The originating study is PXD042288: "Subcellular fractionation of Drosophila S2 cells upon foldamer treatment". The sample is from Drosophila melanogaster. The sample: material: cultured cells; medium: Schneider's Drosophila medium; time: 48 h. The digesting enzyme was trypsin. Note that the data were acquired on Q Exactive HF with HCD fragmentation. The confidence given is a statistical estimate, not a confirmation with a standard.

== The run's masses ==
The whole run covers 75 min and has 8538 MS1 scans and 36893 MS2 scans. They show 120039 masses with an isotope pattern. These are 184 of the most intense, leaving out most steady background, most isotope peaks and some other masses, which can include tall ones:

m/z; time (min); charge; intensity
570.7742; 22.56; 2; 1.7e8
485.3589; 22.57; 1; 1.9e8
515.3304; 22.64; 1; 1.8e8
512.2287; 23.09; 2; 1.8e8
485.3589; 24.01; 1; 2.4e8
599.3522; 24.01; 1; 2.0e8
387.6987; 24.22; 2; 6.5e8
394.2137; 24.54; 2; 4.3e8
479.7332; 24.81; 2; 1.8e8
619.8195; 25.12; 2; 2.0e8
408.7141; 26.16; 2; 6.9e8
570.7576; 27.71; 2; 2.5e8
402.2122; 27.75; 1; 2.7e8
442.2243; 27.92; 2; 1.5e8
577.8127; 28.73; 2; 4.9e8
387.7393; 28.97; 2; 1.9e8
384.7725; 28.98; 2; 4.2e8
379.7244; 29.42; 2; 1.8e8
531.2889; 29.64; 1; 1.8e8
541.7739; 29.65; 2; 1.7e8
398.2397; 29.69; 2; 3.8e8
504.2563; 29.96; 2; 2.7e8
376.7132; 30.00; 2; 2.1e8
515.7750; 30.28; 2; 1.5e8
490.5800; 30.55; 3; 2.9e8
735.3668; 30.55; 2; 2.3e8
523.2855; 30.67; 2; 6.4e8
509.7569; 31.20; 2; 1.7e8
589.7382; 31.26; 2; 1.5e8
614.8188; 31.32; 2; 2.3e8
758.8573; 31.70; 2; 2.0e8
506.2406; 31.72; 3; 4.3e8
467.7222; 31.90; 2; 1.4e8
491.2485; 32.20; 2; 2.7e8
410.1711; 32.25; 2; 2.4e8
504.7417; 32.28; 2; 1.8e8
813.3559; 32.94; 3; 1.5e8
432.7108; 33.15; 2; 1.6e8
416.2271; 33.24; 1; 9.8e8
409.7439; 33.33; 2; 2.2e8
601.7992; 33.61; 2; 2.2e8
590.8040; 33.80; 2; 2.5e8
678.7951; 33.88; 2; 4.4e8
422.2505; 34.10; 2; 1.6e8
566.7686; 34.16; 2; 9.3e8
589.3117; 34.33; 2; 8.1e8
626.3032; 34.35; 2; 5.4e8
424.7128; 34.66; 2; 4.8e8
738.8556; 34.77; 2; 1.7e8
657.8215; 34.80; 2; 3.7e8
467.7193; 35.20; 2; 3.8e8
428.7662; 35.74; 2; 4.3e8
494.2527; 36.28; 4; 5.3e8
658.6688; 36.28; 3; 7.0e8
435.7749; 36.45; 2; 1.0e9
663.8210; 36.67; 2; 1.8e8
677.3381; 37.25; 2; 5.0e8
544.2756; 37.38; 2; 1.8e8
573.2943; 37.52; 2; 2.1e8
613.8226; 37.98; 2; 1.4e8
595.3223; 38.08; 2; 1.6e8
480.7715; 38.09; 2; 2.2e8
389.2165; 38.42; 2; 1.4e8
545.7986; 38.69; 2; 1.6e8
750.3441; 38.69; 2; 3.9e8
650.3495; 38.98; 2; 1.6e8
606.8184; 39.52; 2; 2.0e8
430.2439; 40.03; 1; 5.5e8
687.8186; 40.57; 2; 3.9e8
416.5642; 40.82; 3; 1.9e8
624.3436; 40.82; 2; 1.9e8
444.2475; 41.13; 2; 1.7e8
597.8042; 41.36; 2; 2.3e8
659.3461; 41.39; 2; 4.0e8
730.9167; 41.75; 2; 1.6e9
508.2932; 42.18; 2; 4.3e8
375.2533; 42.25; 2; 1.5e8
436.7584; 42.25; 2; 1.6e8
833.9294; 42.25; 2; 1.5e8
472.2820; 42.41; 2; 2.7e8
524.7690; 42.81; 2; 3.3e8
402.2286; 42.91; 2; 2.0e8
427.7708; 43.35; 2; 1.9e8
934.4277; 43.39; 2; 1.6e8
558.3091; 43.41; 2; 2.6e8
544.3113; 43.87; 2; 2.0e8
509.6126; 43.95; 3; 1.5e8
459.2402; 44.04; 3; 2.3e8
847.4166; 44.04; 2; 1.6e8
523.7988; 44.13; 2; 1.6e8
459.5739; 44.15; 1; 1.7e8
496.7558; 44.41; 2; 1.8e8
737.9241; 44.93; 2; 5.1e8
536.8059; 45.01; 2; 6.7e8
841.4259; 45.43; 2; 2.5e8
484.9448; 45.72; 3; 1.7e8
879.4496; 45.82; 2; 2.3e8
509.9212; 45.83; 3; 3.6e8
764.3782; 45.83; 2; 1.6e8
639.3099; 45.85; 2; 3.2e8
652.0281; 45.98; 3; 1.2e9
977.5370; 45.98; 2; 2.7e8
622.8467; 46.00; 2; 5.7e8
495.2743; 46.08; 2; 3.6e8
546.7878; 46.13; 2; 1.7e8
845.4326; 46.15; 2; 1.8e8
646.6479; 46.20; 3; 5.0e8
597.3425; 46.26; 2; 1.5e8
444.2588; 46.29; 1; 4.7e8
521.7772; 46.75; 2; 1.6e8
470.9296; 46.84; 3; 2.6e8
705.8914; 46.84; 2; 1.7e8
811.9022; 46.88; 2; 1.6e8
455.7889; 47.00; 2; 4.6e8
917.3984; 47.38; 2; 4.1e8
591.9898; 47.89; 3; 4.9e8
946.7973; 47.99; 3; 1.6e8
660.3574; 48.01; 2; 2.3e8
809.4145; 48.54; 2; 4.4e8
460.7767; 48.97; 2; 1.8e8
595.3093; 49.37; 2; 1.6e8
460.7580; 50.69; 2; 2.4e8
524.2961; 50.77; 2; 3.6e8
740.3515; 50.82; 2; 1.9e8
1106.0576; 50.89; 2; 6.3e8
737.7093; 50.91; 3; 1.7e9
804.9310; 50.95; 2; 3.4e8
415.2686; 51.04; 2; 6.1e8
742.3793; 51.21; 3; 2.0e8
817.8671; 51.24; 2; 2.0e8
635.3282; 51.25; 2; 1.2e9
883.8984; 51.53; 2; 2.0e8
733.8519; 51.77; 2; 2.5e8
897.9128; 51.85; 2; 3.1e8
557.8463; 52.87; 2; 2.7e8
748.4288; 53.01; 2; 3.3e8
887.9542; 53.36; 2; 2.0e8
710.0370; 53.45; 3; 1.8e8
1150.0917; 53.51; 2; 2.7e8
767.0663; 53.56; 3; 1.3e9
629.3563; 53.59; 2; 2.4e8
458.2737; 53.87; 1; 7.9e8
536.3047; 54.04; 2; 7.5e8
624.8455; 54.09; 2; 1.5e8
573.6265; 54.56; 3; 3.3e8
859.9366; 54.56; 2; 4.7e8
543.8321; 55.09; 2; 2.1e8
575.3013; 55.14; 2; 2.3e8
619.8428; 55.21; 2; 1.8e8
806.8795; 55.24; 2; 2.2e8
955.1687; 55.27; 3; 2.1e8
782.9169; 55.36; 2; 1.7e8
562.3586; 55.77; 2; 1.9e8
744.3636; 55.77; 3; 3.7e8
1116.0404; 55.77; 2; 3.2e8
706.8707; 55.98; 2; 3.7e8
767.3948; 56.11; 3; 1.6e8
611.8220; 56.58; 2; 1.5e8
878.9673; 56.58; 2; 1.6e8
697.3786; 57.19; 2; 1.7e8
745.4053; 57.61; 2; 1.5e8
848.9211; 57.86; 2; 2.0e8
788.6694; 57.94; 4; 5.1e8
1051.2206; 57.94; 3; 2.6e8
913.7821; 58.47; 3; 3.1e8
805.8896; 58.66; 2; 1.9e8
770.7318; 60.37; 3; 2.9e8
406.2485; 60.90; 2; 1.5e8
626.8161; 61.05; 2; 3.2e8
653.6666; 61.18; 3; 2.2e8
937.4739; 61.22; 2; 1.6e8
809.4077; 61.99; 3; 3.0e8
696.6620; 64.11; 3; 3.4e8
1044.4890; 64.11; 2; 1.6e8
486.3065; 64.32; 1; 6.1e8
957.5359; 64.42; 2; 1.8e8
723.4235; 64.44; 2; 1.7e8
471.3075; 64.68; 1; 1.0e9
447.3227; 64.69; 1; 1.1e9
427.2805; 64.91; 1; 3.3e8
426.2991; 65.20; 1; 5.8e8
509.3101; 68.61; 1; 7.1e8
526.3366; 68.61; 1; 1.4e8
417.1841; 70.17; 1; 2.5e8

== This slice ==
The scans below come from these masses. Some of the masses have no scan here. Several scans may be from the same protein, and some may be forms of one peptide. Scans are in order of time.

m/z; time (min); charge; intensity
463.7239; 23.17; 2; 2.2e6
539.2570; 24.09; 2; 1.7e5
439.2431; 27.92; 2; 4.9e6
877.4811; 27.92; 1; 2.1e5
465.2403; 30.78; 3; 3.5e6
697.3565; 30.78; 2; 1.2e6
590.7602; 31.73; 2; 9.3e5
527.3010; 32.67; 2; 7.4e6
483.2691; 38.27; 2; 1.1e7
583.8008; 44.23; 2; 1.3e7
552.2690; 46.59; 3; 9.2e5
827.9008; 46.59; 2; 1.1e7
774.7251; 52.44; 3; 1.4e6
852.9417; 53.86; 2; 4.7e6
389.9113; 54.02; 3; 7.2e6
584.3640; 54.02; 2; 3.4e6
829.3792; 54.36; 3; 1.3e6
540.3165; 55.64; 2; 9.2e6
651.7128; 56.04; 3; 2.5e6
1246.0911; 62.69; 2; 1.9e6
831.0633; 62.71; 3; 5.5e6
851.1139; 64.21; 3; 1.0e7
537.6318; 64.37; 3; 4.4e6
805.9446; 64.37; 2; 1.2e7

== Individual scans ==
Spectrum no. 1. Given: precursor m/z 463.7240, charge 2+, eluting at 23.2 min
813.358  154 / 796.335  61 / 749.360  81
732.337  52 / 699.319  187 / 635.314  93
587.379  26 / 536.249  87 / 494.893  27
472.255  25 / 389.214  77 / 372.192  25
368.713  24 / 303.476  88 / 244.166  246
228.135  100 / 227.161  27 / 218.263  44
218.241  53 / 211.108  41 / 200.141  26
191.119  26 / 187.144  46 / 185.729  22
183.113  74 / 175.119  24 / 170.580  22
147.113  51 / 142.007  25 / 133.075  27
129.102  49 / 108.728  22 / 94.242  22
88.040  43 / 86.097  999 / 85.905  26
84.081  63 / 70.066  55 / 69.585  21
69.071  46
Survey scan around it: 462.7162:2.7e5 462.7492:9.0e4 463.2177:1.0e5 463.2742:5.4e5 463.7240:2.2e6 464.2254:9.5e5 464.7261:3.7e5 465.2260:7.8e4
Assignment: INYM(+15.99)NQK (0.99)
Protein: SD11922p (Spn55B, Q7JV69)
Ions assigned: 84.081 [immonium K-NH3], 86.097 [immonium L/I], 129.102 [y1-H2O], 147.113 [y1], 200.141 [a2], 211.108 [b2-NH3], 228.135 [b2], 372.192 [y3-NH3], 389.214 [y3], 472.255 [y4-CH4SO], 536.249 [y4], 635.314 [y5-CH4SO], 699.319 [y5], 749.360 [y6-CH4SO], 796.335 [y6-NH3], 813.358 [y6]

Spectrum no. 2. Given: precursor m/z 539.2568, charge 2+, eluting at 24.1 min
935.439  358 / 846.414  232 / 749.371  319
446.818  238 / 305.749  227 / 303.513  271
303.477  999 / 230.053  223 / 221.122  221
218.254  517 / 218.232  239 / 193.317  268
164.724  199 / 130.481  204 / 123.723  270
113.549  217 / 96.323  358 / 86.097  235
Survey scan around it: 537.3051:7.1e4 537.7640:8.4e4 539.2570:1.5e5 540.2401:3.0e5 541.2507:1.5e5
Assignment: AAGEGDDTITK (0.60)
Protein: Protein lava lamp (lva, Q8MSS1), if the peptide is right
Ions assigned: 86.097 [immonium L/I], 749.371 [y7], 935.439 [y9]

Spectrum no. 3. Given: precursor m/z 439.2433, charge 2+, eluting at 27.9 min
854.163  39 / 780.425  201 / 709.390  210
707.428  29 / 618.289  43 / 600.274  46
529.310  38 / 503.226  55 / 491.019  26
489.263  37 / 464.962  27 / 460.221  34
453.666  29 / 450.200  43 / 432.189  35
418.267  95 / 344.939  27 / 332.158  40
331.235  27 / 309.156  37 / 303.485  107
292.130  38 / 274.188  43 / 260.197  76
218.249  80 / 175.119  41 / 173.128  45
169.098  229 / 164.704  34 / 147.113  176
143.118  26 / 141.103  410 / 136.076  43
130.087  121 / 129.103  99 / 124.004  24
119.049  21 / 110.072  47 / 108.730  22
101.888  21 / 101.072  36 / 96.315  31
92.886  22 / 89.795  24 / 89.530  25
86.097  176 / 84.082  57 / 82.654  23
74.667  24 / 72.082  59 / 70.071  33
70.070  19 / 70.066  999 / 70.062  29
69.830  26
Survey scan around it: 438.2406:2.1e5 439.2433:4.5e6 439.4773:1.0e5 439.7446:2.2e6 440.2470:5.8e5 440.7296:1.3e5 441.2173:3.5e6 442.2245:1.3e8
Assignment: PAYQSAIK (0.99)
Protein: SD11922p (Spn55B, Q7JV69)
Ions assigned: 70.066 [immonium P], 84.082 [immonium K-NH3], 86.097 [immonium L/I], 101.072 [immonium Q], 129.103 [y1-H2O], 130.087 [y1-NH3], 136.076 [immonium Y], 141.103 [a2], 147.113 [y1], 169.098 [b2], 260.197 [y2], 292.130 [internal YQ], 331.235 [y3], 332.158 [b3], 418.267 [y4], 450.200 [internal AYQS], 460.221 [b4], 600.274 [b6-H2O], 618.289 [b6], 709.390 [y6], 780.425 [y7]

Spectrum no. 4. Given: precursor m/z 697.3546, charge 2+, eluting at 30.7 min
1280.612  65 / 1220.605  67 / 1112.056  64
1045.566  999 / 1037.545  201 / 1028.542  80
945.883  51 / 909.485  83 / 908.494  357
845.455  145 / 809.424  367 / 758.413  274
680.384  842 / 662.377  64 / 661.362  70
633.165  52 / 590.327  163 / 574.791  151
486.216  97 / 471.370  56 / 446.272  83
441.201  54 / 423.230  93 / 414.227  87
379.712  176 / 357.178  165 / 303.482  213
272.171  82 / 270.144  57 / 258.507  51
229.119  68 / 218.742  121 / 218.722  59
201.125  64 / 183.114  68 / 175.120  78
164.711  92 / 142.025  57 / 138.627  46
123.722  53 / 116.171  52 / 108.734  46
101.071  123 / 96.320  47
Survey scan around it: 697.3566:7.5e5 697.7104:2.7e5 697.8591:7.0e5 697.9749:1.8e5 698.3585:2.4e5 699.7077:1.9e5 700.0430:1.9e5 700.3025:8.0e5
Assignment: LDQEVEPHSALR (0.99)
Protein: Rab proteins geranylgeranyltransferase component A (Rep, Q9V8W3)
Ions assigned: 101.071 [immonium Q], 175.120 [y1], 201.125 [a2], 229.119 [b2], 357.178 [b3], 446.272 [y4], 486.216 [b4], 574.791 [y10-NH3^2], 662.377 [y6-H2O], 680.384 [y6], 809.424 [y7], 908.494 [y8], 1037.545 [y9], 1280.612 [y11]

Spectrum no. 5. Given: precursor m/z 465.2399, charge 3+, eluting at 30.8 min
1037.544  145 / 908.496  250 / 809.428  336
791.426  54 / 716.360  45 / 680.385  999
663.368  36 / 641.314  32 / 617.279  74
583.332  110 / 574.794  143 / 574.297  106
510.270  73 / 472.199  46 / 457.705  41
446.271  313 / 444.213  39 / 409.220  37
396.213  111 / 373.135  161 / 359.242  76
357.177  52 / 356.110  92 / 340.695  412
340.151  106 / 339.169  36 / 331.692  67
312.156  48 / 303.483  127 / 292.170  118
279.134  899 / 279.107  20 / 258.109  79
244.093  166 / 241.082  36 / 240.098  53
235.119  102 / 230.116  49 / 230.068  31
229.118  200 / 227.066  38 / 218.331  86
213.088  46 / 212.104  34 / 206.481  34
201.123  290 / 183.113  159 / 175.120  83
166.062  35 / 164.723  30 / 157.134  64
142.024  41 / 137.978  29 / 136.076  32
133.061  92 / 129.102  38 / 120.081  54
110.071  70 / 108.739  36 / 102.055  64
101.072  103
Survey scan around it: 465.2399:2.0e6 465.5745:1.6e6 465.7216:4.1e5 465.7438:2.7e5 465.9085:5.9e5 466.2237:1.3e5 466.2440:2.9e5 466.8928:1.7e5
The same neutral mass as scan 4, in a different charge state and at about the same time. Recurring here: scan 4's b2, b3, y1, y4, y6, y7, y8 and y9.
Assignment: LDQEVEPHSALR (0.99)
Protein: Rab proteins geranylgeranyltransferase component A (Rep, Q9V8W3)
Ions assigned: 101.072 [immonium Q], 102.055 [immonium E], 110.071 [immonium H], 175.120 [y1], 201.123 [a2], 229.118 [b2], 230.116 [internal QE-CO], 235.119 [internal PH], 240.098 [internal QE-H2O], 244.093 [internal DQ], 258.109 [internal QE], 292.170 [y5^2], 331.692 [y6-H2O^2], 339.169 [b3-H2O], 340.151 [b3-NH3], 340.695 [y6^2], 357.177 [b3], 359.242 [y3], 373.135 [internal DQE], 396.213 [y7-H2O^2], 409.220 [internal HSAL], 446.271 [y4], 510.270 [y9-H2O^2], 574.297 [y10-H2O^2], 574.794 [y10-NH3^2], 583.332 [y5], 663.368 [y6-NH3], 680.385 [y6], 791.426 [y7-H2O], 809.428 [y7], 908.496 [y8], 1037.544 [y9]

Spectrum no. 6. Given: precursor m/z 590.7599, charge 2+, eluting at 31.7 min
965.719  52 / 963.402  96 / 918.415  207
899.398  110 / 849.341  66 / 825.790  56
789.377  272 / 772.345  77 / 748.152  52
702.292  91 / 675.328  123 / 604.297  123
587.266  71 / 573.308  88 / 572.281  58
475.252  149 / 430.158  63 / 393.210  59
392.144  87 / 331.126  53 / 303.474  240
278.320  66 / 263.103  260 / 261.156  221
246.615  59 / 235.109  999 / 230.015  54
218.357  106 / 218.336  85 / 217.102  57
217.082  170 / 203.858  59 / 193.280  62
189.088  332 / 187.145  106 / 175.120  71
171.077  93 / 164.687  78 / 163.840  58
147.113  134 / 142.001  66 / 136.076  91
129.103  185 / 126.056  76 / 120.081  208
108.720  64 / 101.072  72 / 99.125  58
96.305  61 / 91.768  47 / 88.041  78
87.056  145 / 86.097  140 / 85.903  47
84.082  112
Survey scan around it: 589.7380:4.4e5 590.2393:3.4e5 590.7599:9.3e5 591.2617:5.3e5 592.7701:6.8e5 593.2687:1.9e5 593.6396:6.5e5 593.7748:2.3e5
Assignment: DFENAEDVNK (0.99)
Protein: Trafficking protein particle complex subunit (Bet3, Q9VSY8)
Ions assigned: 84.082 [immonium K-NH3], 87.056 [immonium N], 88.041 [a1], 120.081 [immonium F], 129.103 [y1-H2O], 147.113 [y1], 235.109 [a2], 261.156 [y2], 263.103 [b2], 392.144 [b3], 430.158 [internal NAED], 475.252 [y4], 587.266 [y5-NH3], 604.297 [y5], 675.328 [y6], 772.345 [y7-NH3], 789.377 [y7], 918.415 [y8]

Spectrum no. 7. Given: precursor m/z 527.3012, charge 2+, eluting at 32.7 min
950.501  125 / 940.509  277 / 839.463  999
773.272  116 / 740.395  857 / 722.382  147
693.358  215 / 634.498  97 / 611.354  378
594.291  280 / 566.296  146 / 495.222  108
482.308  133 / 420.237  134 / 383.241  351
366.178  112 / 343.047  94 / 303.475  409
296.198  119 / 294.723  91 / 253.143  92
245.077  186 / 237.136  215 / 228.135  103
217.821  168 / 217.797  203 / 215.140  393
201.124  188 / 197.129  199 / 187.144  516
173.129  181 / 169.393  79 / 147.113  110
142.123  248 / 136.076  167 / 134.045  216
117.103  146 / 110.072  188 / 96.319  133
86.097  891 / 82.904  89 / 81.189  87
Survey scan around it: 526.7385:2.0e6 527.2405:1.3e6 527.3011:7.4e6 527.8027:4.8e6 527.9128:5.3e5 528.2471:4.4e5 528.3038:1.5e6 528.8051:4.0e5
Assignment: LTVEEVHVK (0.99)
Protein: SD11922p (Spn55B, Q7JV69)
Ions assigned: 86.097 [immonium L/I], 110.072 [immonium H], 147.113 [y1], 173.129 [internal TV-CO], 187.144 [a2], 197.129 [b2-H2O], 201.124 [internal TV], 215.140 [b2], 237.136 [internal VH], 296.198 [b3-H2O], 366.178 [internal EVH], 383.241 [y3], 420.237 [y7^2], 482.308 [y4], 495.222 [internal EEVH], 611.354 [y5], 722.382 [y6-H2O], 740.395 [y6], 839.463 [y7], 940.509 [y8]

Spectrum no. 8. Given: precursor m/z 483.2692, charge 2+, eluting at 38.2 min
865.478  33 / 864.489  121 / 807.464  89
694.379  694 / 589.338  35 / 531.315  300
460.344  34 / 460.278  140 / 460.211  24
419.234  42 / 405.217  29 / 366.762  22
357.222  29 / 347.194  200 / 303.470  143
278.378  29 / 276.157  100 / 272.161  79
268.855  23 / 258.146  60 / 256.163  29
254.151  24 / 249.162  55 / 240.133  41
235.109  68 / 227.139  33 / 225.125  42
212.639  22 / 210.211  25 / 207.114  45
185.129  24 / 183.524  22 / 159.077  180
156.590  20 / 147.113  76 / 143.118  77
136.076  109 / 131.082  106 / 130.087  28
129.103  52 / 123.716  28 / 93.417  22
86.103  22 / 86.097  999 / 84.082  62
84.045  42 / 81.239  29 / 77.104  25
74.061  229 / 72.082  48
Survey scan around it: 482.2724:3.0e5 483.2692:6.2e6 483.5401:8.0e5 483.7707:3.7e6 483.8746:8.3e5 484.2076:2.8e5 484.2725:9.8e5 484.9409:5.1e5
Assignment: TGIYALAEK (0.99)
Protein: SD11922p (Spn55B, Q7JV69)
Ions assigned: 74.061 [a1], 84.045 [immonium E-H2O], 84.082 [immonium K-NH3], 86.097 [immonium L/I], 129.103 [y1-H2O], 130.087 [y1-NH3], 131.082 [a2], 136.076 [immonium Y], 147.113 [y1], 159.077 [b2], 185.129 [internal AL], 207.114 [internal YA-CO], 235.109 [internal YA], 254.151 [b3-H2O], 258.146 [y2-H2O], 272.161 [b3], 276.157 [y2], 347.194 [y3], 405.217 [internal GIYA], 460.278 [y4], 531.315 [y5], 694.379 [y6], 807.464 [y7], 864.489 [y8]

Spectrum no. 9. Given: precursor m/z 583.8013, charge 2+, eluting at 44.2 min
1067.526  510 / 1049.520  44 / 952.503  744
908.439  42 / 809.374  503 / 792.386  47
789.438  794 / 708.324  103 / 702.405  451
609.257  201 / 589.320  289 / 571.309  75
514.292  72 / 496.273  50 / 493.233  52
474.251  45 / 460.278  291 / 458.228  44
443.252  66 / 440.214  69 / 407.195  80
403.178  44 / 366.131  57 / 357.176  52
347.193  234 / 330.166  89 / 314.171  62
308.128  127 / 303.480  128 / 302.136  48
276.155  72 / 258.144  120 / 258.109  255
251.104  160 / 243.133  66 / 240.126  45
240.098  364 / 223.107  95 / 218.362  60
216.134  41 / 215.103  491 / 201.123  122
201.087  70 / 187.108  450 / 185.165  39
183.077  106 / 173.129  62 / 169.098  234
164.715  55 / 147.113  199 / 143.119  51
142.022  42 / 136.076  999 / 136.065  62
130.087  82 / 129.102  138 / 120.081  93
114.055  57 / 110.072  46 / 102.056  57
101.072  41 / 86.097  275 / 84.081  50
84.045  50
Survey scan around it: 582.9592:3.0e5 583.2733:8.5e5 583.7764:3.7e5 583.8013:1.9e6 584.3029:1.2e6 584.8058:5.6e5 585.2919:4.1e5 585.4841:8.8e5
Assignment: VDYSLELAEK (0.99)
Protein: SD11922p (Spn55B, Q7JV69)
Ions assigned: 84.045 [immonium E-H2O], 84.081 [immonium K-NH3], 86.097 [immonium L/I], 102.056 [immonium E], 129.102 [y1-H2O], 130.087 [y1-NH3], 136.076 [immonium Y], 147.113 [y1], 173.129 [internal SL-CO], 183.077 [internal AE-H2O], 187.108 [a2], 201.087 [internal AE], 201.123 [internal SL], 215.103 [b2], 223.107 [internal YS-CO], 243.133 [internal LE], 251.104 [internal YS], 258.144 [y2-H2O], 276.155 [y2], 314.171 [internal ELA], 330.166 [y3-NH3], 347.193 [y3], 366.131 [internal DYS], 443.252 [y4-NH3], 460.278 [y4], 493.233 [internal YSLE], 571.309 [y5-H2O], 589.320 [y5], 702.405 [y6], 789.438 [y7], 952.503 [y8], 1049.520 [y9-H2O], 1067.526 [y9]

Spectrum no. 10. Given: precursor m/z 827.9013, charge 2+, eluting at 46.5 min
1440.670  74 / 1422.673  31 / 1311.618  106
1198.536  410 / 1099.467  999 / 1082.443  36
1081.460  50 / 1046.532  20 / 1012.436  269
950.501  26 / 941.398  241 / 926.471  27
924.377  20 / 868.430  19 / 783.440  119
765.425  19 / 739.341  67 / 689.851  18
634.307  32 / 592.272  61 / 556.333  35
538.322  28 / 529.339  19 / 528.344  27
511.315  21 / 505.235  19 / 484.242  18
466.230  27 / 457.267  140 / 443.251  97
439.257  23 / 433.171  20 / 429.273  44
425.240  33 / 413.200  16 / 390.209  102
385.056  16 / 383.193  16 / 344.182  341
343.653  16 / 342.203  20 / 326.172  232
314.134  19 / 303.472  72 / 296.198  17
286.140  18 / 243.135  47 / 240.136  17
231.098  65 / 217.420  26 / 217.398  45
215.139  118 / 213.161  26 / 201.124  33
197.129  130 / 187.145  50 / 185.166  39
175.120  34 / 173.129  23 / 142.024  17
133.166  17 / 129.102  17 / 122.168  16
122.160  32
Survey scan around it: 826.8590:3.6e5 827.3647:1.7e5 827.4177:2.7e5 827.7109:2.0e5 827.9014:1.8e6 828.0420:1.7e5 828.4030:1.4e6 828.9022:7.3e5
Assignment: ITELVSADSFSDNTR (0.99)
Protein: SD11922p (Spn55B, Q7JV69)
Ions assigned: 175.120 [y1], 185.166 [internal LV-CO], 187.145 [a2], 197.129 [b2-H2O], 213.161 [internal LV], 215.139 [b2], 231.098 [internal TE], 243.135 [internal EL], 326.172 [b3-H2O], 342.203 [internal ELV], 344.182 [b3], 390.209 [y3], 429.273 [a4], 439.257 [b4-H2O], 443.251 [internal TELV], 457.267 [b4], 505.235 [y4], 528.344 [a5], 538.322 [b5-H2O], 556.333 [b5], 592.272 [y5], 739.341 [y6], 924.377 [y8-NH3], 941.398 [y8], 1012.436 [y9], 1081.460 [y10-H2O], 1082.443 [y10-NH3], 1099.467 [y10], 1198.536 [y11], 1311.618 [y12], 1440.670 [y13]

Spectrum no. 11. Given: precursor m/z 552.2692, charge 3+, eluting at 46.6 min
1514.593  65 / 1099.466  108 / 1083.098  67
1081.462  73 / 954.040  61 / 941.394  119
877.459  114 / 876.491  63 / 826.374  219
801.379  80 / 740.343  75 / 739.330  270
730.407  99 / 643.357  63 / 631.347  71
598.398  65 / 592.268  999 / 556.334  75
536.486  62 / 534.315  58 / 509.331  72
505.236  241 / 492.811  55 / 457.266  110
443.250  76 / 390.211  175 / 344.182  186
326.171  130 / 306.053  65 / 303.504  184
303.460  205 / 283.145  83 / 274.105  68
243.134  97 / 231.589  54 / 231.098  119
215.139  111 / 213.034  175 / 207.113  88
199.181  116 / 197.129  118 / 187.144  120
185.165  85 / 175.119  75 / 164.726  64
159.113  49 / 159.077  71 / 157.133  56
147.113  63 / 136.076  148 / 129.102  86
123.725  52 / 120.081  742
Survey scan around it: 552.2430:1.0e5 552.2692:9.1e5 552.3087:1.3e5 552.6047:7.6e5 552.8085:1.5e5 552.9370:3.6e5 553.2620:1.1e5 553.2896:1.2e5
The same neutral mass as scan 10, in a different charge state and at about the same time. The peaks in common include scan 10's b5, y1, y3, y4, y5, y6, y8 and y10.
Assignment: ITELVSADSFSDNTR (0.99)
Protein: SD11922p (Spn55B, Q7JV69)
Ions assigned: 120.081 [immonium F], 159.077 [internal SA], 175.119 [y1], 187.144 [a2], 197.129 [b2-H2O], 215.139 [b2], 231.098 [internal TE], 243.134 [internal EL], 274.105 [internal SAD], 326.171 [b3-H2O], 344.182 [b3], 390.211 [y3], 443.250 [internal TELV], 457.266 [b4], 505.236 [y4], 556.334 [b5], 592.268 [y5], 643.357 [b6], 739.330 [y6], 826.374 [y7], 941.394 [y8], 1081.462 [y10-H2O], 1099.466 [y10]

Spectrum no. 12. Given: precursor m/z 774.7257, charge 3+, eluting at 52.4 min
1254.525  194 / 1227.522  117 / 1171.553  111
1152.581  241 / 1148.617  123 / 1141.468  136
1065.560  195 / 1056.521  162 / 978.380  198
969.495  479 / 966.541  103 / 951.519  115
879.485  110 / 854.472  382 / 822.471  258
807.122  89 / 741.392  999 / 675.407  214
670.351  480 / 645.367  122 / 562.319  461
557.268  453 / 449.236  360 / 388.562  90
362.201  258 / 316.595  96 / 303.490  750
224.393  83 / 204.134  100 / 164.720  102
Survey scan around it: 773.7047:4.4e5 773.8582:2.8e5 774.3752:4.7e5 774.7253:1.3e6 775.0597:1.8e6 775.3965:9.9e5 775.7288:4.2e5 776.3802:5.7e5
Assignment: RAVDDIALDSNSNEFLLSSAGK (0.99)
Protein: Rab proteins geranylgeranyltransferase component A (Rep, Q9V8W3)
Ions assigned: 204.134 [y2], 362.201 [y4], 449.236 [y5], 557.268 [b5], 562.319 [y6], 670.351 [b6], 675.407 [y7], 741.392 [b7], 822.471 [y8], 854.472 [b8], 951.519 [y9], 969.495 [b9], 1056.521 [b10], 1065.560 [y10], 1152.581 [y11]

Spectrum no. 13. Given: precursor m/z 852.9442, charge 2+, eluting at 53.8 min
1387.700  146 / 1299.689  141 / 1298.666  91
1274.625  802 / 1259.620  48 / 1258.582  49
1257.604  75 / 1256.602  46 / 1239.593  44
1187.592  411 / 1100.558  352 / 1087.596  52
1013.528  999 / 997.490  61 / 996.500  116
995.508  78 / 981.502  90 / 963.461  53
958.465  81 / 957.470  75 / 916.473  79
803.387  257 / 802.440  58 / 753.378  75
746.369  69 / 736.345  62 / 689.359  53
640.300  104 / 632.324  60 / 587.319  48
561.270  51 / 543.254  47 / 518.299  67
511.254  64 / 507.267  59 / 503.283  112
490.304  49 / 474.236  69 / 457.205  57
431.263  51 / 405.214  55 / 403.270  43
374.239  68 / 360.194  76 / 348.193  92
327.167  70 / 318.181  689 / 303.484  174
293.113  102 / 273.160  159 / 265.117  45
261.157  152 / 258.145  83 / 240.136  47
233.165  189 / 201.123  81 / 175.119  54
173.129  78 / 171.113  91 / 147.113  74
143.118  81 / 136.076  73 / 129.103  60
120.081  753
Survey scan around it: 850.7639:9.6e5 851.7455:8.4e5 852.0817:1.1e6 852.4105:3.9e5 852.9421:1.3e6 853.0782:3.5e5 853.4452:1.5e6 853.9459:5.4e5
Assignment: GLFISSSPLGNEELNK (0.99)
Protein: Rab proteins geranylgeranyltransferase component A (Rep, Q9V8W3)
Ions assigned: 120.081 [immonium F], 129.103 [y1-H2O], 143.118 [a2], 147.113 [y1], 171.113 [b2], 173.129 [internal IS-CO], 201.123 [internal IS], 261.157 [y2], 318.181 [b3], 348.193 [internal FIS], 374.239 [y3], 403.270 [a4], 431.263 [b4], 490.304 [a5], 503.283 [y4], 507.267 [y9^2], 511.254 [internal PLGNE], 518.299 [b5], 587.319 [b6-H2O], 632.324 [y5], 746.369 [y6], 803.387 [y7], 916.473 [y8], 995.508 [y9-H2O], 996.500 [y9-NH3], 1013.528 [y9], 1100.558 [y10], 1187.592 [y11], 1256.602 [y12-H2O], 1257.604 [y12-NH3], 1274.625 [y12], 1387.700 [y13]

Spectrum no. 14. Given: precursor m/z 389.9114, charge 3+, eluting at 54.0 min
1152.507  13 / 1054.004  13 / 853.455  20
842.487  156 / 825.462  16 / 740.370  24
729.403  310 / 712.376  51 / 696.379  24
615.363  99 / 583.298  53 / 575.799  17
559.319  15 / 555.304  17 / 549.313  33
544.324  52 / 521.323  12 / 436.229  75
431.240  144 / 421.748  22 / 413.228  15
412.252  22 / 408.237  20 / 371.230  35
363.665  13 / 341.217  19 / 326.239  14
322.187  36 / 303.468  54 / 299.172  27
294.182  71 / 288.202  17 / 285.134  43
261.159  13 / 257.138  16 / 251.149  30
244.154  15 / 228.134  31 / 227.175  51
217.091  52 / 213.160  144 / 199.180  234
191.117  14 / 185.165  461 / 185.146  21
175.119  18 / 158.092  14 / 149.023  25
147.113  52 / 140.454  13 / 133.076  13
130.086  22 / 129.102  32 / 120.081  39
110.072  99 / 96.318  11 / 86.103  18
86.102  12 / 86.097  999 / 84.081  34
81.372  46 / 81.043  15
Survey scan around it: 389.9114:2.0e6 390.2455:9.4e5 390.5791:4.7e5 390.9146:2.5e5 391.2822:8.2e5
Assignment: LVLLNALHFK (0.90)
Protein: SD11922p (Spn55B, Q7JV69)
Ions assigned: 84.081 [immonium K-NH3], 86.097 [immonium L/I], 110.072 [immonium H], 120.081 [immonium F], 129.102 [y1-H2O], 130.086 [y1-NH3], 147.113 [y1], 185.165 [a2], 199.180 [internal LL-CO], 213.160 [b2], 227.175 [internal LL], 228.134 [internal LN], 251.149 [internal LH], 257.138 [internal HF-CO], 285.134 [internal HF], 294.182 [y2], 299.172 [internal LNA], 322.187 [internal ALH], 341.217 [internal LLN], 413.228 [y3-H2O], 421.748 [y7^2], 431.240 [y3], 436.229 [internal NALH], 544.324 [y4], 615.363 [y5], 712.376 [y6-NH3], 729.403 [y6], 825.462 [y7-NH3], 842.487 [y7]

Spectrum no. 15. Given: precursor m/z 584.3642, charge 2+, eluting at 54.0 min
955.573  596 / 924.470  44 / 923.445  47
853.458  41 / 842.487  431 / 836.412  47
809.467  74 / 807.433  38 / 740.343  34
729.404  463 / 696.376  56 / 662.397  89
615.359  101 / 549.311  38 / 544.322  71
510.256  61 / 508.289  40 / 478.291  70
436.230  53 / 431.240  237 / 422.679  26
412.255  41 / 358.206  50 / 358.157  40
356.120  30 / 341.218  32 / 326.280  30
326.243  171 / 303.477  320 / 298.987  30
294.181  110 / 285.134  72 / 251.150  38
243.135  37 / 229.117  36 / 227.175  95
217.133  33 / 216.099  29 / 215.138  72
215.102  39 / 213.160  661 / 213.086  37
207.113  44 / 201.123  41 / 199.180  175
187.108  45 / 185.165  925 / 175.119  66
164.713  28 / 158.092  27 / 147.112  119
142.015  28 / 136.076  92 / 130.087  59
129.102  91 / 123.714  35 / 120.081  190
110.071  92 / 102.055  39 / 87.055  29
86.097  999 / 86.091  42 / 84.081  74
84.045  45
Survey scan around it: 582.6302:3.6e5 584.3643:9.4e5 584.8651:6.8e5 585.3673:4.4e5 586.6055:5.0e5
Same neutral mass as scan 14, in a different charge state and at about the same time. The peaks in common include scan 14's b2, y1, y2, y3, y4, y5, y6 and y7.
Assignment: LVLLNALHFK (0.99)
Protein: SD11922p (Spn55B, Q7JV69)
Ions assigned: 84.081 [immonium K-NH3], 86.097 [immonium L/I], 87.055 [immonium N], 110.071 [immonium H], 120.081 [immonium F], 129.102 [y1-H2O], 130.087 [y1-NH3], 147.112 [y1], 185.165 [a2], 199.180 [internal LL-CO], 213.160 [b2], 227.175 [internal LL], 251.150 [internal LH], 285.134 [internal HF], 294.181 [y2], 326.243 [b3], 341.218 [internal LLN], 412.255 [internal LLNA], 431.240 [y3], 436.230 [internal NALH], 478.291 [y8^2], 544.322 [y4], 615.359 [y5], 729.404 [y6], 842.487 [y7], 955.573 [y8]

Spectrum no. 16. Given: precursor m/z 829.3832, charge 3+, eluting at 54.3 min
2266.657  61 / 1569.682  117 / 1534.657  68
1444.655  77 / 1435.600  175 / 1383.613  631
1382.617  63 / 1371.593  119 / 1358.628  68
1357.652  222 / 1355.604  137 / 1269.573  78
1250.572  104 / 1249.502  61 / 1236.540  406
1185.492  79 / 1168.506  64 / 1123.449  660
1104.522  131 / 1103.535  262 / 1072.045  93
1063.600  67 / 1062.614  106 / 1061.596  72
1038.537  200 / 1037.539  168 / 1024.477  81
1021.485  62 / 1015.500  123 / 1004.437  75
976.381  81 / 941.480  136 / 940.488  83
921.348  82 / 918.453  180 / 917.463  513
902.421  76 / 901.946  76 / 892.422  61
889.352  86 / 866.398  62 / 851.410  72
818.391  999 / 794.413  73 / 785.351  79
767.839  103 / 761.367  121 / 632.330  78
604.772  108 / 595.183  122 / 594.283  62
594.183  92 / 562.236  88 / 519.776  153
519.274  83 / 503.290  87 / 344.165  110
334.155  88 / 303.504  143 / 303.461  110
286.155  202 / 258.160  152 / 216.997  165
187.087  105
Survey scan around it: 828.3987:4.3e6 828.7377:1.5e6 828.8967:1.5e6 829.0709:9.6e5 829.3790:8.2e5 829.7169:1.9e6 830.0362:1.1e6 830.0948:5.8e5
Assignment: FSEERTEEDIFWVGEEEQVK (0.90)
Protein: SD11922p (Spn55B, Q7JV69)
Ions assigned: 258.160 [internal WV-CO], 286.155 [internal WV], 334.155 [internal FW], 503.290 [y4], 562.236 [b9^2], 632.330 [y5], 761.367 [y6], 785.351 [b12^2], 818.391 [y7], 917.463 [y8], 1103.535 [y9], 1123.449 [b9], 1236.540 [b10], 1383.613 [b11], 1569.682 [b12]

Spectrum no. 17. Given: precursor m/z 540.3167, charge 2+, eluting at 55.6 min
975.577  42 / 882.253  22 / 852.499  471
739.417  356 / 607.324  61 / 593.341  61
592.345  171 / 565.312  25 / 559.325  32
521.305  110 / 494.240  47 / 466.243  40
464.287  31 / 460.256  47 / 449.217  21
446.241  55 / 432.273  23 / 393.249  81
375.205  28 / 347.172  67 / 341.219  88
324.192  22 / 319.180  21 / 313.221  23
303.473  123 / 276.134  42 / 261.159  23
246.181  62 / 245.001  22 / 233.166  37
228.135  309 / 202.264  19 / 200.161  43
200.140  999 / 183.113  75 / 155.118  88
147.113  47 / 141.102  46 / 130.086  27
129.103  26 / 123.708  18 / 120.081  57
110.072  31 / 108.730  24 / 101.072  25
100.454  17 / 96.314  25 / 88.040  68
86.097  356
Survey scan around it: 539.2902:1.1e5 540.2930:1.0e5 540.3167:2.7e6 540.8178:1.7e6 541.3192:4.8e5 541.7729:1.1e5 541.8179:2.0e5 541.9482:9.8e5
Assignment: NILFAGAFVK (0.99)
Protein: SD11922p (Spn55B, Q7JV69)
Ions assigned: 86.097 [immonium L/I], 120.081 [immonium F], 129.103 [y1-H2O], 130.086 [y1-NH3], 147.113 [y1], 200.140 [a2], 228.135 [b2], 246.181 [y2], 261.159 [y5^2], 276.134 [internal FAG], 313.221 [a3], 324.192 [b3-NH3], 341.219 [b3], 347.172 [internal FAGA], 375.205 [internal GAFV], 393.249 [y3], 464.287 [y4], 521.305 [y5], 559.325 [b5], 592.345 [y6], 739.417 [y7], 852.499 [y8]

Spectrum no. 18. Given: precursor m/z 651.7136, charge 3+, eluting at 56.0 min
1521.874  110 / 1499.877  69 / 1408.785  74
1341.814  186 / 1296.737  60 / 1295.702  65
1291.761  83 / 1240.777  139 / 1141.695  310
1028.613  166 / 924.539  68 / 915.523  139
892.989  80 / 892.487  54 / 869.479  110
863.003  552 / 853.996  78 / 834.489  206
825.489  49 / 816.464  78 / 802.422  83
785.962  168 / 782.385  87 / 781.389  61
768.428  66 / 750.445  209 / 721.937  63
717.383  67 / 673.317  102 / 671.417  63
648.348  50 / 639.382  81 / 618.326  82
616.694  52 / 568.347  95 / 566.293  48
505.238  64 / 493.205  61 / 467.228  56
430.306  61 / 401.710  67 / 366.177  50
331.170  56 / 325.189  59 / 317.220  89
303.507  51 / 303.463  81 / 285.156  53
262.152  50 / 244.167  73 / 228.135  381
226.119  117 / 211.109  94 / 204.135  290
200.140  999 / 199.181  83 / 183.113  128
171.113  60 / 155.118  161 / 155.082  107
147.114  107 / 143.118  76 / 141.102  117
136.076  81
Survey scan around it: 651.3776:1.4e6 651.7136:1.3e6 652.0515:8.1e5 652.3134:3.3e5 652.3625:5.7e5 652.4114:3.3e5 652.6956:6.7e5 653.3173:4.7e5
Assignment: no reliable match

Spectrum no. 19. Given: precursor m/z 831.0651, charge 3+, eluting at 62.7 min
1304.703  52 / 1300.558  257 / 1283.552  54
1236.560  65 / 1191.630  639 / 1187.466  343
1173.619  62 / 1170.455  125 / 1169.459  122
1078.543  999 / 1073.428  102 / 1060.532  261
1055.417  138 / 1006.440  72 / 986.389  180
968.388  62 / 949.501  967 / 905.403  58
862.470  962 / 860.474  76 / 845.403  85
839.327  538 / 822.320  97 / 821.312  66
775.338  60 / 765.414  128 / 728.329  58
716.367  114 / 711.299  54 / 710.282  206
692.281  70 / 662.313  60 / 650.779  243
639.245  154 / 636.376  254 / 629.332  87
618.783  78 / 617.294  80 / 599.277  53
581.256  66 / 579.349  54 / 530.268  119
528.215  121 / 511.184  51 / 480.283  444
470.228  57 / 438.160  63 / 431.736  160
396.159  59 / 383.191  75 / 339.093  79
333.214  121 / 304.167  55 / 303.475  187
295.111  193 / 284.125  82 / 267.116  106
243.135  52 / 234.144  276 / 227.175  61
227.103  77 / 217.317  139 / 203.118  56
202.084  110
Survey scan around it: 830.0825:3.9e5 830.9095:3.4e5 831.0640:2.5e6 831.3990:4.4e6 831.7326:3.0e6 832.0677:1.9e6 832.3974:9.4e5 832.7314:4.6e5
Assignment: M(+15.99)FTDQAEFSNLLESPEGVFVSK (0.99)
Protein: SD11922p (Spn55B, Q7JV69)
Ions assigned: 202.084 [internal SN], 227.103 [internal PE], 227.175 [internal LL], 234.144 [y2], 243.135 [internal LE], 267.116 [a2], 284.125 [internal PEG], 295.111 [b2], 304.167 [internal GVF], 333.214 [y3], 383.191 [internal PEGV], 396.159 [b3], 431.736 [y8^2], 480.283 [y4], 511.184 [b4], 579.349 [y5], 629.332 [internal PEGVFV], 636.376 [y6], 639.245 [b5], 692.281 [b6-H2O], 710.282 [b6], 765.414 [y7], 821.312 [b7-H2O], 839.327 [b7], 862.470 [y8], 949.501 [y9], 968.388 [b8-H2O], 986.389 [b8], 1055.417 [b9-H2O], 1060.532 [y10-H2O], 1073.428 [b9], 1078.543 [y10], 1169.459 [b10-H2O], 1170.455 [b10-NH3], 1173.619 [y11-H2O], 1187.466 [b10], 1191.630 [y11], 1236.560 [b11-CH4SO], 1300.558 [b11], 1304.703 [y12]

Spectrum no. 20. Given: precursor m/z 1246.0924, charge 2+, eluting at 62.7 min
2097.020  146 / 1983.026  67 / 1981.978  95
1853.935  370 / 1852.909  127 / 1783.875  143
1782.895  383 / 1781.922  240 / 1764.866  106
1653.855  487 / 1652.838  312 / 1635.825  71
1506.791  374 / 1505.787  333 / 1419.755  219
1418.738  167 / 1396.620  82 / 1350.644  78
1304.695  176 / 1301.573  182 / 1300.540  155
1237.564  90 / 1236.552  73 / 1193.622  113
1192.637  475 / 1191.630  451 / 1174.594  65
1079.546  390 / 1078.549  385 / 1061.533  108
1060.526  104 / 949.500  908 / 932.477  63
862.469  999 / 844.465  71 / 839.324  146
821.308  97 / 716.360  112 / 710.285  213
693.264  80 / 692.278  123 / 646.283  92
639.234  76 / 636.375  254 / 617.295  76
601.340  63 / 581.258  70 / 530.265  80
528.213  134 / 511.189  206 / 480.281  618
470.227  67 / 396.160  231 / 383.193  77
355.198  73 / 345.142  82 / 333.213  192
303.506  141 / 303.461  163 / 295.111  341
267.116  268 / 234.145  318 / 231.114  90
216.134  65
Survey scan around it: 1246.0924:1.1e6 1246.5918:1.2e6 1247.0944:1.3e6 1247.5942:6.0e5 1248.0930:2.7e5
Same neutral mass as scan 19, in a different charge state and at about the same time. Recurring here: that scan's y3, y4, y6, y8, y9, y10, y11 and y12.
Assignment: M(+15.99)FTDQAEFSNLLESPEGVFVSK (0.99)
Protein: SD11922p (Spn55B, Q7JV69)
Ions assigned: 216.134 [y2-H2O], 231.114 [b2-CH4SO], 234.145 [y2], 267.116 [a2], 295.111 [b2], 333.213 [y3], 345.142 [internal TDQ], 383.193 [internal PEGV], 396.160 [b3], 480.281 [y4], 511.189 [b4], 530.265 [internal PEGVF], 636.375 [y6], 639.234 [b5], 646.283 [b6-CH4SO], 692.278 [b6-H2O], 693.264 [b6-NH3], 710.285 [b6], 821.308 [b7-H2O], 839.324 [b7], 844.465 [y8-H2O], 862.469 [y8], 932.477 [y9-NH3], 949.500 [y9], 1060.526 [y10-H2O], 1061.533 [y10-NH3], 1078.549 [y10], 1079.546 [y10 isotope], 1174.594 [y11-NH3], 1191.630 [y11], 1192.637 [y11 isotope], 1236.552 [b11-CH4SO], 1237.564 [precursor-NH3^2], 1300.540 [b11], 1304.695 [y12], 1396.620 [b12-NH3], 1418.738 [y13], 1505.787 [y14], 1506.791 [y14 isotope], 1635.825 [y15-NH3], 1652.838 [y15], 1764.866 [y16-NH3], 1781.922 [y16], 1852.909 [y17]

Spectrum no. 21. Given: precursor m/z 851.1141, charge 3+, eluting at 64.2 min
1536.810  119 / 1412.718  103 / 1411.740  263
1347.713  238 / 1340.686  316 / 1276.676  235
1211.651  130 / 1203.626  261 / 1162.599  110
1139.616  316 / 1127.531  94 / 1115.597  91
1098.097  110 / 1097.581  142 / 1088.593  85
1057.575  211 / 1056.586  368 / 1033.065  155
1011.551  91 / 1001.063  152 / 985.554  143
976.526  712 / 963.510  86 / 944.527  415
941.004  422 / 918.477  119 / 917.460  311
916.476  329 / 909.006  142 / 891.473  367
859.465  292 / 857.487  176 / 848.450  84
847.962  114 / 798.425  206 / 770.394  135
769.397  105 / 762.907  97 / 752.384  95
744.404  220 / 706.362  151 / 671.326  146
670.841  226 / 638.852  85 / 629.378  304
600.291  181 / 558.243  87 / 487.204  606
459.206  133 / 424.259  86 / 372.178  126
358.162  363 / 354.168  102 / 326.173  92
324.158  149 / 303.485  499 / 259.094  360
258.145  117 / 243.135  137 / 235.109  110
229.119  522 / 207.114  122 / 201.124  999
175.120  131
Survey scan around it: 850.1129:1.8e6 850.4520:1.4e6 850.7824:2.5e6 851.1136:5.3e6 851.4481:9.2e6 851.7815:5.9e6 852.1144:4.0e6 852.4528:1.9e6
Assignment: ALHFVSNFPPEVAQTFQFVLEK as its M+3 isotope (0.45); else EIEKAVDNLKNGKPTFFNTETR (0.05); else ALHFVSN(+0.98)FPPEVAQTFQFVLEK as its M+2 isotope (0.05)
Protein: SD11922p (Spn55B, Q7JV69), if the peptide is right
Ions assigned for the leading candidate: 258.145 [y2-H2O], 752.384 [b7-NH3], 769.397 [b7], 770.394 [b7 isotope], 916.476 [b8], 1011.551 [y8], 1139.616 [y9]

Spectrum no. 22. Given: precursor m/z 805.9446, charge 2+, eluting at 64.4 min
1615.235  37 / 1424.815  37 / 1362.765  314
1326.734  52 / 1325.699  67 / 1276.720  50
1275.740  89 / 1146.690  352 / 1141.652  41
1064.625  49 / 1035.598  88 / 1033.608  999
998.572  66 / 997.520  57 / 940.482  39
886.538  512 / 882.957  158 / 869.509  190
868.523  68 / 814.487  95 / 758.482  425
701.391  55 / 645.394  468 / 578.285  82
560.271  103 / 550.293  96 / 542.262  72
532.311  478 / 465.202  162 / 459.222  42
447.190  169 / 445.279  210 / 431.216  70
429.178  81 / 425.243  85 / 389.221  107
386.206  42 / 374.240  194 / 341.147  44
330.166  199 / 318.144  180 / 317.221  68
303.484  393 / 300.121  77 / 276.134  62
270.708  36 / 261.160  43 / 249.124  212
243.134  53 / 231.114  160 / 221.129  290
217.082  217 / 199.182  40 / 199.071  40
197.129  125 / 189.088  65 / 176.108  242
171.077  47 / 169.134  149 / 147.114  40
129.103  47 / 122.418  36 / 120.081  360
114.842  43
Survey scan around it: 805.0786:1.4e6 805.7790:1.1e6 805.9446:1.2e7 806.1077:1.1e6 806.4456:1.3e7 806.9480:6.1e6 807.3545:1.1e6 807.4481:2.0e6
Assignment: FTSELFQLLSAGGLK (0.99)
Protein: SD11922p (Spn55B, Q7JV69)
Ions assigned: 120.081 [immonium F], 129.103 [y1-H2O], 147.114 [y1], 171.077 [internal TS-H2O], 189.088 [internal TS], 199.071 [internal SE-H2O], 217.082 [internal SE], 221.129 [a2], 231.114 [b2-H2O], 243.134 [internal EL], 249.124 [b2], 261.160 [internal LF], 276.134 [internal FQ], 317.221 [y3], 318.144 [b3-H2O], 330.166 [internal SEL], 374.240 [y4], 389.221 [internal LFQ], 431.216 [internal TSEL], 445.279 [y5], 447.190 [b4-H2O], 465.202 [b4], 532.311 [y6], 550.293 [a5], 560.271 [b5-H2O], 578.285 [b5], 645.394 [y7], 758.482 [y8], 868.523 [y9-H2O], 869.509 [y9-NH3], 886.538 [y9], 1033.608 [y10], 1146.690 [y11], 1275.740 [y12], 1362.765 [y13]

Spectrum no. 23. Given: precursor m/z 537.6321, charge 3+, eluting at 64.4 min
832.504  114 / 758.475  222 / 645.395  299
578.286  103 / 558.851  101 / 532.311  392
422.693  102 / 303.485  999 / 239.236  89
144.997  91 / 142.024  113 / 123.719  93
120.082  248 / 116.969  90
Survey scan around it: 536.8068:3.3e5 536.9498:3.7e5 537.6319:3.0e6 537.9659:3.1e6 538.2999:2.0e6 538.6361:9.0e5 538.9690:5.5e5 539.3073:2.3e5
The same neutral mass as scan 22, at another charge and at about the same time. The peaks in common include that scan's b5, y6, y7 and y8.
Assignment: FTSELFQLLSAGGLK (0.90)
Protein: SD11922p (Spn55B, Q7JV69)
Ions assigned: 120.082 [immonium F], 532.311 [y6], 578.286 [b5], 645.395 [y7], 758.475 [y8]

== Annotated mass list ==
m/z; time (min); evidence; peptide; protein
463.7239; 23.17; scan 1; INYM(+15.99)NQK; Spn55B
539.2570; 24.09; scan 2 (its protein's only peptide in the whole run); AAGEGDDTITK (uncertain); lva, if the peptide is right (rests on one peptide)
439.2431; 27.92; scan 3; PAYQSAIK; Spn55B
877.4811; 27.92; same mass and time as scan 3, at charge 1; PAYQSAIK; Spn55B
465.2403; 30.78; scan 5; LDQEVEPHSALR; Rep
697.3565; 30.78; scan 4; LDQEVEPHSALR; Rep
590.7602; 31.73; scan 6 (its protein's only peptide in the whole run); DFENAEDVNK; Bet3 (rests on one peptide)
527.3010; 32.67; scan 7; LTVEEVHVK; Spn55B
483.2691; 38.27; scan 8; TGIYALAEK; Spn55B
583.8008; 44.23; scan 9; VDYSLELAEK; Spn55B
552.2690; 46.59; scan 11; ITELVSADSFSDNTR; Spn55B
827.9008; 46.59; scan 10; ITELVSADSFSDNTR; Spn55B
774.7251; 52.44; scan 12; RAVDDIALDSNSNEFLLSSAGK; Rep
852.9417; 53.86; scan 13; GLFISSSPLGNEELNK; Rep
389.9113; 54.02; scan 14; LVLLNALHFK; Spn55B
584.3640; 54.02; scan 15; LVLLNALHFK; Spn55B
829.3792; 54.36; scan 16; FSEERTEEDIFWVGEEEQVK; Spn55B
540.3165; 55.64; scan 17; NILFAGAFVK; Spn55B
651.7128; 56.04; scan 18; unlabelled; -
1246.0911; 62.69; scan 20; M(+15.99)FTDQAEFSNLLESPEGVFVSK; Spn55B
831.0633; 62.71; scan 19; M(+15.99)FTDQAEFSNLLESPEGVFVSK; Spn55B
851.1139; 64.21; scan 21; ALHFVSNFPPEVAQTFQFVLEK as its M+3 isotope (only a guess); Spn55B, if the peptide is right
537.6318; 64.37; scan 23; FTSELFQLLSAGGLK; Spn55B
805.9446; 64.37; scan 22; FTSELFQLLSAGGLK; Spn55B

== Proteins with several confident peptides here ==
- Scans 1, 3, 7, 8, 9, 10, 11, 14, 15, 16, 17, 19, 20, 22 and 23: 11 peptides of SD11922p (Spn55B, Q7JV69). These scans cover residues 15-29, 105-112, 146-170, 177-203, 239-247, 260-268, 274-283, 292-313 and 363-372 of its 374 residues. Scan 21 may belong here too.
- Scans 4, 5, 12 and 13: 3 peptides of Rab proteins geranylgeranyltransferase component A (Rep, Q9V8W3). These scans cover residues 59-70, 278-299 and 328-343 of its 511 residues.